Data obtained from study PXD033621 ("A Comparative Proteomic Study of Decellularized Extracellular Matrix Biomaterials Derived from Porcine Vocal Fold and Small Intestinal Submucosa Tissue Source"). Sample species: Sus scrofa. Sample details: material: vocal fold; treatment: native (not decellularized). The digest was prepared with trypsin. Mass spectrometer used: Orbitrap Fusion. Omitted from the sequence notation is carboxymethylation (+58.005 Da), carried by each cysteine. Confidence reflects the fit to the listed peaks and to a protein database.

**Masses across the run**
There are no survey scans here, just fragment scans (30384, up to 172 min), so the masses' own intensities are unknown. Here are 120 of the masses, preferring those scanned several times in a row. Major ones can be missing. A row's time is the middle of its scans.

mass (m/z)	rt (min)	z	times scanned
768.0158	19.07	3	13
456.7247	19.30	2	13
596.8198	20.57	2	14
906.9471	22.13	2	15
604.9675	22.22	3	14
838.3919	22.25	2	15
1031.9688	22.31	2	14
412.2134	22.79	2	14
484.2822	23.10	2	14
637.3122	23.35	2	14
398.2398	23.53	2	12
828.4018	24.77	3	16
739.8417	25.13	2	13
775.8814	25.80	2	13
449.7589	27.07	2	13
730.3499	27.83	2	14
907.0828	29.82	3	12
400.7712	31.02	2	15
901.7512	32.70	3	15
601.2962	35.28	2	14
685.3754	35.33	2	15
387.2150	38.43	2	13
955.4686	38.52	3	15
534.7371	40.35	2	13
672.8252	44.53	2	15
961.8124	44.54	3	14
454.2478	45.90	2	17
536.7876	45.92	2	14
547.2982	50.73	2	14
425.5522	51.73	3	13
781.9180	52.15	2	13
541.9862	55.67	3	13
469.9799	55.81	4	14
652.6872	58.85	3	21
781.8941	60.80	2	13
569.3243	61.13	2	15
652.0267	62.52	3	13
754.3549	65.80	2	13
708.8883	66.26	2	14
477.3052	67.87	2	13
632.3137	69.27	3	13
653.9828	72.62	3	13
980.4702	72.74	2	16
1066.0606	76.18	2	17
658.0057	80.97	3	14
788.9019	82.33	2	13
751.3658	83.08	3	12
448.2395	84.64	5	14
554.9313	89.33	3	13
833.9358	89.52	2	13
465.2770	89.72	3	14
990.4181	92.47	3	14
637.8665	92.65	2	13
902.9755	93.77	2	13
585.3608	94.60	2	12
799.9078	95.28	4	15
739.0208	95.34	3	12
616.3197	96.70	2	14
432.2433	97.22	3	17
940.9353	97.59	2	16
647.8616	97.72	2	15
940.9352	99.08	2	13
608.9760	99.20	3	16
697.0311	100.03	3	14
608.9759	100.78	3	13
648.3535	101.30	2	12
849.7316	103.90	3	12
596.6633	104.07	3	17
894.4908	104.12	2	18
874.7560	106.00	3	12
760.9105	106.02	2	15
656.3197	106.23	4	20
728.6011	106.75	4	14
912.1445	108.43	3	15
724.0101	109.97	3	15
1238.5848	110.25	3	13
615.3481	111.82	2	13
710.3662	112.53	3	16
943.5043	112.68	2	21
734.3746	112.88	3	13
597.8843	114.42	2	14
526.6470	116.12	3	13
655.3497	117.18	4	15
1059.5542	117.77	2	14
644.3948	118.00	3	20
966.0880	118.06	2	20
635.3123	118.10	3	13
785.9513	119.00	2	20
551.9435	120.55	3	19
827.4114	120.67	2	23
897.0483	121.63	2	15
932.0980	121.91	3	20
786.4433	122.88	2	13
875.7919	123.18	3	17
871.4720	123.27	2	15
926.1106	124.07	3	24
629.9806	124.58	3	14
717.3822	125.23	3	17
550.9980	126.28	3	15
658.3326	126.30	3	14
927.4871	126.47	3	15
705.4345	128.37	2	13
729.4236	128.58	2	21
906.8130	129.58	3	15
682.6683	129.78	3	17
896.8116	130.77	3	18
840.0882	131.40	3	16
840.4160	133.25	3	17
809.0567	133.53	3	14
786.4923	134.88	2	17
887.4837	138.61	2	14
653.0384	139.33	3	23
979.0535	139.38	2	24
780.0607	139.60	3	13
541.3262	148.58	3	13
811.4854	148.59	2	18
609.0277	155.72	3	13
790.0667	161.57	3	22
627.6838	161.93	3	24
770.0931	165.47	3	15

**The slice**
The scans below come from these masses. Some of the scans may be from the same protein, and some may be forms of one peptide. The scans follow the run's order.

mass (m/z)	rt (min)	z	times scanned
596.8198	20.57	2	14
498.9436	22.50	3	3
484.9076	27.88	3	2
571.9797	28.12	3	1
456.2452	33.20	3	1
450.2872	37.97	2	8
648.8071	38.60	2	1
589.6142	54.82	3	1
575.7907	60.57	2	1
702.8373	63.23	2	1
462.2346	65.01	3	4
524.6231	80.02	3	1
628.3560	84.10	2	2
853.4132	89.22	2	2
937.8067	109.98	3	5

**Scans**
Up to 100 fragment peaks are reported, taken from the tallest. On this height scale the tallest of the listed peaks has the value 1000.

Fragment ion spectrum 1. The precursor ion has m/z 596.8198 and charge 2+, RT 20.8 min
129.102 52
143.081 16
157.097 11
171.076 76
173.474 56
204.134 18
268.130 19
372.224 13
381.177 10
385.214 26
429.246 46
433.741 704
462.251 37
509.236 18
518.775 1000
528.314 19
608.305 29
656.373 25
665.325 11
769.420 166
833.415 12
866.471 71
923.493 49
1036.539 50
What each peak is: no ion series assigned
Proposed sequence: no reliable match

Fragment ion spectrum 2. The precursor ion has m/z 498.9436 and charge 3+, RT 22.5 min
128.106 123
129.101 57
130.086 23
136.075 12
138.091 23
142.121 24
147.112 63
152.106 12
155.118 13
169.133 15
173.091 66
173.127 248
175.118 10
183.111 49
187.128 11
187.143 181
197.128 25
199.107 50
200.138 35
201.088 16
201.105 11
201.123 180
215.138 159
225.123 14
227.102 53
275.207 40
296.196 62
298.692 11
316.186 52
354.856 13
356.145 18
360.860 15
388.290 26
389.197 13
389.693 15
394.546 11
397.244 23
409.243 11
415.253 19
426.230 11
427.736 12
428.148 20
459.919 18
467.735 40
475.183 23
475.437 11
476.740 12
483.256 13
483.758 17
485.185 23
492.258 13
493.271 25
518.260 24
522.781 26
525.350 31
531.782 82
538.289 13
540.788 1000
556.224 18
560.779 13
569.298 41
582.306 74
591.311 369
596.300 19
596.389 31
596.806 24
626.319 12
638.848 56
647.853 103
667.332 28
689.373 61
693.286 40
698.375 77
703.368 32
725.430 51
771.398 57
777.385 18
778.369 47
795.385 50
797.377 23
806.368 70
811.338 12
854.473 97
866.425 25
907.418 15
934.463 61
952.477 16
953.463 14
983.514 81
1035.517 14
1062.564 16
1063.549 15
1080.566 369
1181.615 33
What each peak is: 147.112 is y1 | 275.207 is y2 | 388.290 is y3 | 525.350 is y4 | 596.389 is y5 | 725.430 is y6 | 854.473 is y7 | 427.736 is y7++ | 983.514 is y8 | 492.258 is y8++ | 1080.566 is y9 | 540.788 is y9++ | 1181.615 is y10 | 591.311 is y10++ | 647.853 is y11++ | 698.375 is y12++ | 201.123 is b2 | 415.253 is b4 | 129.101 is y1-H2O | 130.086 is y1-NH3 | 483.256 is y8-H2O++ | 1062.564 is y9-H2O | 1063.549 is y9-NH3 | 531.782 is y9-H2O++ | 582.306 is y10-H2O++ | 638.848 is y11-H2O++ | 689.373 is y12-H2O++ | 183.111 is b2-H2O | 296.196 is b3-H2O | 397.244 is b4-H2O | 173.127 is a2 | 493.271 is precursor-NH3+++ | 173.091 is EA-CO internal | 187.143 is TL-CO internal | 197.128 is TL-H2O internal | 199.107 is TP internal | 201.088 is EA internal | 215.138 is TL internal | 227.102 is PE internal | 316.186 is TLT internal | 356.145 is PEE internal | 485.185 is PEEE internal | 556.224 is PEEEA internal | 693.286 is PEEEAH internal
Proposed sequence: VTLTPEEEAHLKK, probability 0.99
Source protein: L-lactate dehydrogenase A chain (LDHA, P00339)

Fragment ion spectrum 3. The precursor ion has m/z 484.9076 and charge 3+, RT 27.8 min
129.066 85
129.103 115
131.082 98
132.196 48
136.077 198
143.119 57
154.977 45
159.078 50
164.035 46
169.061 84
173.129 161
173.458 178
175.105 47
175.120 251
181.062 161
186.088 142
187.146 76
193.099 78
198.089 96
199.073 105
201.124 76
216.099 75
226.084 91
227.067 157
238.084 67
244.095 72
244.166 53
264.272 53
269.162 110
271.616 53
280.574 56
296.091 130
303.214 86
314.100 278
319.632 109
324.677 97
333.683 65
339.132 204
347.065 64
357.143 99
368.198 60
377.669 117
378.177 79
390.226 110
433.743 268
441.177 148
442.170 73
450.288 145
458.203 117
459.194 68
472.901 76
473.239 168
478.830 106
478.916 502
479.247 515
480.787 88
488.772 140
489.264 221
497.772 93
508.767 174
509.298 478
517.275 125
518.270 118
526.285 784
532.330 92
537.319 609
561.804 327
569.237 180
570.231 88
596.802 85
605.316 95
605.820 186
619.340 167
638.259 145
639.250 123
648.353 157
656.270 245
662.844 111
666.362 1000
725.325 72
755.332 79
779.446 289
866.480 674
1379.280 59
What each peak is: 175.120 is y1 | 303.214 is y2 | 450.288 is y3 | 537.319 is y4 | 269.162 is y4++ | 666.362 is y5 | 333.683 is y5++ | 779.446 is y6 | 390.226 is y6++ | 866.480 is y7 | 433.743 is y7++ | 497.772 is y8++ | 526.285 is y9++ | 561.804 is y10++ | 605.316 is y11++ | 244.095 is b2 | 459.194 is b5 | 648.353 is y5-H2O | 324.677 is y5-H2O++ | 488.772 is y8-H2O++ | 489.264 is y8-NH3++ | 517.275 is y9-H2O++ | 596.802 is y11-NH3++ | 226.084 is b2-H2O | 227.067 is b2-NH3 | 314.100 is b3-NH3 | 441.177 is b5-H2O | 569.237 is b6-H2O | 656.270 is b7-H2O | 216.099 is a2 | 129.066 is AG internal | 131.082 is SA-CO internal | 159.078 is SA internal | 173.129 is SL-CO internal | 186.088 is GQ internal | 201.124 is SL internal
Proposed sequence: QDSAGQSLESFKR, probability 0.99
Source protein: Myosin-binding protein C, fast-type (A0A8D1L1H3)

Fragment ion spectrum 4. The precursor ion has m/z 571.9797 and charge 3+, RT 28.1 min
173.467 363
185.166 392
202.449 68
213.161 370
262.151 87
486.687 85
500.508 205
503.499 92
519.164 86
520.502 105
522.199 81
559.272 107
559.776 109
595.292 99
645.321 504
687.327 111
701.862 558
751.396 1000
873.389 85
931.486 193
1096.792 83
What each peak is: 262.151 is y2 | 559.272 is y10++ | 645.321 is y12++ | 701.862 is y13++ | 751.396 is y14++ | 213.161 is b2 | 185.166 is a2 | 559.776 is y10++ M+1
Proposed sequence: LVVITAGARQQEGESR, probability 0.90
Source protein: L-lactate dehydrogenase A chain (LDHA, P00339)

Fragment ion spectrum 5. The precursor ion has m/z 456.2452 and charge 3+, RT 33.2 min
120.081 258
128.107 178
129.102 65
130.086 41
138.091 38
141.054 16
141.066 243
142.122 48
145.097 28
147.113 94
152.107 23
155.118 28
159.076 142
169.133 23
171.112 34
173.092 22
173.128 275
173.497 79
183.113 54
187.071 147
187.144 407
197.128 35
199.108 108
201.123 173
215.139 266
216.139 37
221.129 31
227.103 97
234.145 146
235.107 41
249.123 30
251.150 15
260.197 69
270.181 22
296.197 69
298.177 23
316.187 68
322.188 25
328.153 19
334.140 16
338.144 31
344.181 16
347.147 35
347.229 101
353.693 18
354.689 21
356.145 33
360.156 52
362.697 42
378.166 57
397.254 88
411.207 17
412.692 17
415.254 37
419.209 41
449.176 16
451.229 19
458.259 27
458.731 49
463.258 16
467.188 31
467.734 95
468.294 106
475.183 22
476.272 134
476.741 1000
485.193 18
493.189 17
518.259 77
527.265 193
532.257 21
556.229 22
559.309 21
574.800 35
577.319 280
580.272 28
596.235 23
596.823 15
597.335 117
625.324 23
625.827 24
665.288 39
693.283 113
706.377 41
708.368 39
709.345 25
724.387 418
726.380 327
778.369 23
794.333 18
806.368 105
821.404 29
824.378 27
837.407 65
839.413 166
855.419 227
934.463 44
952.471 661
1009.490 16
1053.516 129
Relative to scan 2, this peptide measures about 128.10 Da lighter. Recurring here: that scan's b2, b4 and y1. Moved by the same mass: scan 2's y3 to 260.197 (y2 here), y4 to 397.254 (y3 here), y5 to 468.294 (y4 here), y6 to 597.335 (y5 here), y7 to 726.380 (y6 here).
What each peak is: 147.113 is y1 | 260.197 is y2 | 397.254 is y3 | 468.294 is y4 | 597.335 is y5 | 726.380 is y6 | 855.419 is y7 | 952.471 is y8 | 476.741 is y8++ | 1053.516 is y9 | 527.265 is y9++ | 201.123 is b2 | 415.254 is b4 | 129.102 is y1-H2O | 130.086 is y1-NH3 | 708.368 is y6-H2O | 709.345 is y6-NH3 | 354.689 is y6-H2O++ | 837.407 is y7-H2O | 419.209 is y7-H2O++ | 934.463 is y8-H2O | 467.734 is y8-H2O++ | 518.259 is y9-H2O++ | 574.800 is y10-H2O++ | 625.324 is y11-H2O++ | 183.113 is b2-H2O | 296.197 is b3-H2O | 173.128 is a2 | 171.112 is TP-CO internal | 187.144 is TL-CO internal | 197.128 is TL-H2O internal | 199.108 is TP internal | 215.139 is TL internal | 227.103 is PE internal | 251.150 is HL internal | 298.177 is TLT-H2O internal | 316.187 is TLT internal | 322.188 is AHL internal | 338.144 is EAH internal | 356.145 is PEE internal | 451.229 is EAHL internal | 467.188 is EEAH internal | 693.283 is PEEEAH internal | 625.827 is y11-H2O++ M+1
Proposed sequence: VTLTPEEEAHLK, probability 0.99
Source protein: L-lactate dehydrogenase A chain (LDHA, P00339)
Further peaks fit a co-eluting peptide: ADFTEISK [z=2] - 187.071 is b2 | 234.145 is y2 | 334.140 is b3 | 347.229 is y3 | 476.272 is y4 | 577.319 is y5 | 724.387 is y6 | 839.413 is y7

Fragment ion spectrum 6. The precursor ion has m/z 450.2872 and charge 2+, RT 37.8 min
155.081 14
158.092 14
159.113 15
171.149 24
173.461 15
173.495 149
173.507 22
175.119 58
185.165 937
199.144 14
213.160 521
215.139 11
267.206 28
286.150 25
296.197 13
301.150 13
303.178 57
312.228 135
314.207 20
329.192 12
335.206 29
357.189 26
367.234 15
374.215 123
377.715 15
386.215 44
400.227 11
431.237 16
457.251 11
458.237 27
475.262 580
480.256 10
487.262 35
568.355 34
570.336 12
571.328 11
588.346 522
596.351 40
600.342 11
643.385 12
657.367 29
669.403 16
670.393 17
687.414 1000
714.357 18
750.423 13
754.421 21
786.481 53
What each peak is: 175.119 is y1 | 303.178 is y3 | 374.215 is y4 | 475.262 is y5 | 588.346 is y6 | 687.414 is y7 | 786.481 is y8 | 213.160 is b2 | 312.228 is b3 | 158.092 is y1-NH3 | 286.150 is y3-NH3 | 357.189 is y4-NH3 | 457.251 is y5-H2O | 458.237 is y5-NH3 | 570.336 is y6-H2O | 669.403 is y7-H2O | 670.393 is y7-NH3 | 335.206 is y7-H2O++ | 185.165 is a2 | 171.149 is VV-CO internal | 199.144 is VV internal | 215.139 is IT internal | 296.197 is VIT-H2O internal | 301.150 is TAGA internal | 314.207 is VIT internal
Proposed sequence: LVVITAGAR, probability 0.99
Source protein: L-lactate dehydrogenase A chain (LDHA, P00339)

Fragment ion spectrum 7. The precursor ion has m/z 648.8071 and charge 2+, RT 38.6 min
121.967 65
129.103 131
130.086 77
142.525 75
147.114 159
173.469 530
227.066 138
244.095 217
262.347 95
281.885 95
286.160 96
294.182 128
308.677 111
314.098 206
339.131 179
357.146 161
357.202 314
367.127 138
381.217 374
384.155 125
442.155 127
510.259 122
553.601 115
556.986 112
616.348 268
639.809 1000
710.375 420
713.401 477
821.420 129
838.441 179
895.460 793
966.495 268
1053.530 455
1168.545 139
Compared with scan 3, this peptide measures about 156.10 Da lighter. Recurring here: scan 3's b2. Moved by the same mass: scan 3's y2 to 147.114 (y1 here), y3 to 294.182 (y2 here), y4 to 381.217 (y3 here), y5 to 510.259 (y4 here), y7 to 710.375 (y6 here).
What each peak is: 147.114 is y1 | 294.182 is y2 | 381.217 is y3 | 510.259 is y4 | 710.375 is y6 | 838.441 is y7 | 895.460 is y8 | 966.495 is y9 | 1053.530 is y10 | 1168.545 is y11 | 244.095 is b2 | 129.103 is y1-H2O | 130.086 is y1-NH3 | 821.420 is y7-NH3 | 227.066 is b2-NH3 | 314.098 is b3-NH3 | 384.155 is b4-H2O | 442.155 is b5-NH3 | 639.809 is precursor-H2O++
Proposed sequence: QDSAGQSLESFK, probability 0.99
Source protein: Myosin-binding protein C, fast-type (A0A8D1L1H3)

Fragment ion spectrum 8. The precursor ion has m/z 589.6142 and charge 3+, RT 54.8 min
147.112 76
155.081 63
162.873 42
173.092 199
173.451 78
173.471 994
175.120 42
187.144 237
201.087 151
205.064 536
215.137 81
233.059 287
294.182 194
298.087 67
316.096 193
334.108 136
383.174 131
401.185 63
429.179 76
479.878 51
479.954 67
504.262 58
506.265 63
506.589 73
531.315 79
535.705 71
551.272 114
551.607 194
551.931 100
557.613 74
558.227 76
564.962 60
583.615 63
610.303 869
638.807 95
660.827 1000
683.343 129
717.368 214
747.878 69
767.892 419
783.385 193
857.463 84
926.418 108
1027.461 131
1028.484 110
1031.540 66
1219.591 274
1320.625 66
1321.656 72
What each peak is: 147.112 is y1 | 294.182 is y2 | 504.262 is y8++ | 1219.591 is y10 | 610.303 is y10++ | 660.827 is y11++ | 717.368 is y12++ | 767.892 is y13++ | 233.059 is b2 | 334.108 is b3 | 316.096 is b3-H2O | 429.179 is b4-H2O | 205.064 is a2 | 583.615 is precursor-H2O+++ | 155.081 is AT-H2O internal | 173.092 is AT internal | 187.144 is TI-CO internal | 201.087 is EA internal | 215.137 is TI internal
Proposed sequence: CATITPDEARVEEFK, probability 0.99
Source protein: Isocitrate dehydrogenase [NADP], mitochondrial (IDH2, P33198)

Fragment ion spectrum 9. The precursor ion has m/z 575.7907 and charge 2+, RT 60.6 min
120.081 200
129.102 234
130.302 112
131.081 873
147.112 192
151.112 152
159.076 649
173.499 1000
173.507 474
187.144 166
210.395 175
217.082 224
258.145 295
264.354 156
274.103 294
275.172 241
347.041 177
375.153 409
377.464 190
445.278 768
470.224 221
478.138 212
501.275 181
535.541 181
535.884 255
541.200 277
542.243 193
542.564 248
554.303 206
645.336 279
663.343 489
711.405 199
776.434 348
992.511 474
What each peak is: 147.112 is y1 | 275.172 is y2 | 445.278 is y4 | 663.343 is y5 | 776.434 is y6 | 992.511 is y8 | 159.076 is b2 | 274.103 is b3 | 375.153 is b4 | 129.102 is y1-H2O | 258.145 is y2-NH3 | 470.224 is b5-H2O | 131.081 is a2 | 217.082 is DT internal
Proposed sequence: SADTLW(diox)GIQK, probability 0.90
Source protein: L-lactate dehydrogenase A chain (LDHA, P00339) (or a close relative)

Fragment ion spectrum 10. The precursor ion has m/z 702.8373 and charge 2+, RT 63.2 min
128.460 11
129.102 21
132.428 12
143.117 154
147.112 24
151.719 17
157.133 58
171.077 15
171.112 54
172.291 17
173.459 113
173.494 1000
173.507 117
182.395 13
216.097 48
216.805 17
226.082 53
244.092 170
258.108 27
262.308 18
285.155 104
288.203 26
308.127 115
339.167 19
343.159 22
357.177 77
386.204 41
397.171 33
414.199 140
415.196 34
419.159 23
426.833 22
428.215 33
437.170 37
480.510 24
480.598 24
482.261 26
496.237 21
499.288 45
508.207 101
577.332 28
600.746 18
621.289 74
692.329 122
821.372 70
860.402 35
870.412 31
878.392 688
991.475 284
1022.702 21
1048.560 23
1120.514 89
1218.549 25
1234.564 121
What each peak is: 147.112 is y1 | 308.127 is y2 | 437.170 is y3 | 508.207 is y4 | 621.289 is y5 | 692.329 is y6 | 821.372 is y7 | 878.392 is y8 | 991.475 is y9 | 496.237 is y9++ | 1120.514 is y10 | 1234.564 is y11 | 171.112 is b2 | 285.155 is b3 | 414.199 is b4 | 129.102 is y1-H2O | 419.159 is y3-H2O | 397.171 is b4-NH3 | 143.117 is a2 | 386.204 is a4 | 216.097 is NE-CO internal | 226.082 is NE-H2O internal | 244.092 is NE internal | 258.108 is GEA internal | 339.167 is NEL-H2O internal | 343.159 is VNE internal | 357.177 is NEL internal
Proposed sequence: AVNELGEALAECK, probability 0.99
Source protein: Myosin-binding protein C, fast-type (A0A8D1L1H3)

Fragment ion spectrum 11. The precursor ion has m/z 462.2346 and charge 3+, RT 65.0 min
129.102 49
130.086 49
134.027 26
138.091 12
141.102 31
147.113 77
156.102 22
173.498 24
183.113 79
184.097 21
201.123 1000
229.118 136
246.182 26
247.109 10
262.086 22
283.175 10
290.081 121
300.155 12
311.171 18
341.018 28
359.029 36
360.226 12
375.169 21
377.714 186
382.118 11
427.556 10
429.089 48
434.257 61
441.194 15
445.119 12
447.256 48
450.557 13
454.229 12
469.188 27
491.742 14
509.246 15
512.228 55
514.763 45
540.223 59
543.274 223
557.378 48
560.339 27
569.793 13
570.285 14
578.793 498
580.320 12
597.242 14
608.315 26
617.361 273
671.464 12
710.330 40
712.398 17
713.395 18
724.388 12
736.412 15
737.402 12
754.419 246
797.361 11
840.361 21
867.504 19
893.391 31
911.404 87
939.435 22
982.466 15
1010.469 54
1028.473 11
What each peak is: 147.113 is y1 | 246.182 is y2 | 360.226 is y3 | 447.256 is y4 | 560.339 is y5 | 617.361 is y6 | 754.419 is y7 | 377.714 is y7++ | 867.504 is y8 | 434.257 is y8++ | 514.763 is y9++ | 543.274 is y10++ | 578.793 is y11++ | 229.118 is b2 | 300.155 is b3 | 129.102 is y1-H2O | 130.086 is y1-NH3 | 736.412 is y7-H2O | 569.793 is y11-H2O++ | 201.123 is a2 | 290.081 is AGC internal | 469.188 is GCIH internal
Proposed sequence: DLAGCIHGLSNVK, probability 0.99
Source protein: Isocitrate dehydrogenase [NADP], mitochondrial (IDH2, P33198)

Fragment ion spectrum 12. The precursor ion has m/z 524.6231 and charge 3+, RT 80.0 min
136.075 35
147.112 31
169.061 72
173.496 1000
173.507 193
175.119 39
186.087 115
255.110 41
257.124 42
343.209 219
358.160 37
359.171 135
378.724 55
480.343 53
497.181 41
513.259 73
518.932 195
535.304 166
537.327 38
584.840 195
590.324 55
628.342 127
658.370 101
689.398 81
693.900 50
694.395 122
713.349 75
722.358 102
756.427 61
What each peak is: 175.119 is y1 | 343.209 is y3 | 628.342 is y6 | 378.724 is y7++ | 535.304 is y10++ | 584.840 is y11++ | 658.370 is y12++ | 693.900 is y13++ | 186.087 is b2 | 257.124 is b3 | 169.061 is b2-NH3
Proposed sequence: ANAFVAELKGLDPAR, probability 0.99
Source protein: Malate dehydrogenase, mitochondrial (MDH2, P00346)

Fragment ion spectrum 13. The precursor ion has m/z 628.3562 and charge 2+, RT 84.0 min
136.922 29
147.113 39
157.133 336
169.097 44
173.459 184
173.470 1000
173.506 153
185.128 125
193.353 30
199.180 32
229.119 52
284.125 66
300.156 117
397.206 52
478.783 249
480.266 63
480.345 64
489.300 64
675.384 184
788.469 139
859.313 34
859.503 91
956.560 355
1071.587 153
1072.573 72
What each peak is: 147.113 is y1 | 489.300 is y4 | 675.384 is y5 | 788.469 is y6 | 859.503 is y7 | 956.560 is y8 | 478.783 is y8++ | 1071.587 is y9 | 185.128 is b2 | 300.156 is b3 | 397.206 is b4 | 157.133 is a2 | 169.097 is PA internal | 229.119 is LD internal | 284.125 is DPA internal
Proposed sequence: ALDPALWTIQK, probability 0.99
Source protein: Amine oxidase (A0A480TJ91)

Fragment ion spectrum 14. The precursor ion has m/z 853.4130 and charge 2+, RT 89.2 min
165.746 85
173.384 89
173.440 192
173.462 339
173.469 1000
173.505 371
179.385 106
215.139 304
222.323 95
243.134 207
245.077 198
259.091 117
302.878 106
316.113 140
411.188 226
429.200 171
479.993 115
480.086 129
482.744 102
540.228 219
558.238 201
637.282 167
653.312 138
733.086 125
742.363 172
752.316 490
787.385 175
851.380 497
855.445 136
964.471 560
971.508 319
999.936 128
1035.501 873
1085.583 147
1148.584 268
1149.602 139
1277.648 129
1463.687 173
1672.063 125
What each peak is: 637.282 is y5 | 752.316 is y6 | 851.380 is y7 | 964.471 is y8 | 482.744 is y8++ | 1035.501 is y9 | 1148.584 is y10 | 1277.648 is y11 | 1463.687 is y13 | 243.134 is b2 | 429.200 is b4 | 558.238 is b5 | 742.363 is b7 | 855.445 is b8 | 787.385 is y7-CH4SO | 971.508 is y9-CH4SO | 411.188 is b4-H2O | 540.228 is b5-H2O | 653.312 is b6-H2O | 215.139 is a2 | 245.077 is DE internal | 316.113 is ADE internal
Proposed sequence: ELADEIALVDVM(ox)EDK, probability 0.99
Source protein: L-lactate dehydrogenase A chain (LDHA, P00339)

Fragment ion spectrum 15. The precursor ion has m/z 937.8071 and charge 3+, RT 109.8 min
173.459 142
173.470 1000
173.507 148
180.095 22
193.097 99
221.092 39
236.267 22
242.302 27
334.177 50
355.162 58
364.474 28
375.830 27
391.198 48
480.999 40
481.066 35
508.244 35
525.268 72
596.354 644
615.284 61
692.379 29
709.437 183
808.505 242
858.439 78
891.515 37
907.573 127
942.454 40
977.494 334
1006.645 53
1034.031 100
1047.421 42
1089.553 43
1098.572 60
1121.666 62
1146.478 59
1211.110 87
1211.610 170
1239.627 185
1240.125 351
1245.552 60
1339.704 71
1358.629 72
What each peak is: 596.354 is y6 | 709.437 is y7 | 808.505 is y8 | 907.573 is y9 | 1006.645 is y10 | 1121.666 is y11 | 1339.704 is y13 | 977.494 is y18++ | 1034.031 is y19++ | 1211.110 is y22++ | 1239.627 is y23++ | 221.092 is b2 | 334.177 is b3 | 391.198 is b4 | 858.439 is b8 | 1089.553 is y20-NH3++ | 193.097 is a2 | 355.162 is PEQ internal | 615.284 is PDCLK internal | 1211.610 is y22++ M+1 | 1240.125 is y23++ M+1
Proposed sequence: GYLGPEQLPDCLKGCDVVVIPAGVPR, probability 0.90
Source protein: Malate dehydrogenase, mitochondrial (MDH2, P00346)

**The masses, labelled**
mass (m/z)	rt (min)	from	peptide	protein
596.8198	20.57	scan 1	unknown	-
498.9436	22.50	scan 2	VTLTPEEEAHLKK	LDHA
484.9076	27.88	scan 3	QDSAGQSLESFKR	Myosin-binding protein C, fast-type (A0A8D1L1H3)
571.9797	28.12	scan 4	LVVITAGARQQEGESR	LDHA
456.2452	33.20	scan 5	VTLTPEEEAHLK	LDHA
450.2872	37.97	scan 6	LVVITAGAR	LDHA
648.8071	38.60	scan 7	QDSAGQSLESFK	Myosin-binding protein C, fast-type (A0A8D1L1H3)
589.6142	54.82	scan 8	CATITPDEARVEEFK	IDH2
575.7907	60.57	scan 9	SADTLW(diox)GIQK	LDHA (or a close relative)
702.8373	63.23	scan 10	AVNELGEALAECK	Myosin-binding protein C, fast-type (A0A8D1L1H3)
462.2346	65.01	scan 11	DLAGCIHGLSNVK	IDH2
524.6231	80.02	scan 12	ANAFVAELKGLDPAR	MDH2
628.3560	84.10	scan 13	ALDPALWTIQK	Amine oxidase (A0A480TJ91)
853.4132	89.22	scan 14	ELADEIALVDVM(ox)EDK	LDHA
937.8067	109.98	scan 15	GYLGPEQLPDCLKGCDVVVIPAGVPR	MDH2

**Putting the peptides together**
- Scans 2, 4, 5, 6, 9 and 14: 6 peptides of L-lactate dehydrogenase A chain (LDHA, P00339). These scans cover residues 43-57, 91-106 and 306-328 of its 332 residues. 1 of the peptides could also come from a close relative.
- Scans 3, 7 and 10: 3 peptides of Myosin-binding protein C, fast-type (A0A8D1L1H3). These scans cover residues 158-170 and 1101-1113 of its 1190 residues.
- Scans 8 and 11: 2 peptides of Isocitrate dehydrogenase [NADP], mitochondrial (IDH2, P33198). These scans cover residues 82-96 and 383-395 of its 421 residues.
- Scans 12 and 15: 2 peptides of Malate dehydrogenase, mitochondrial (MDH2, P00346). These scans cover residues 79-104 and 177-191 of its 338 residues.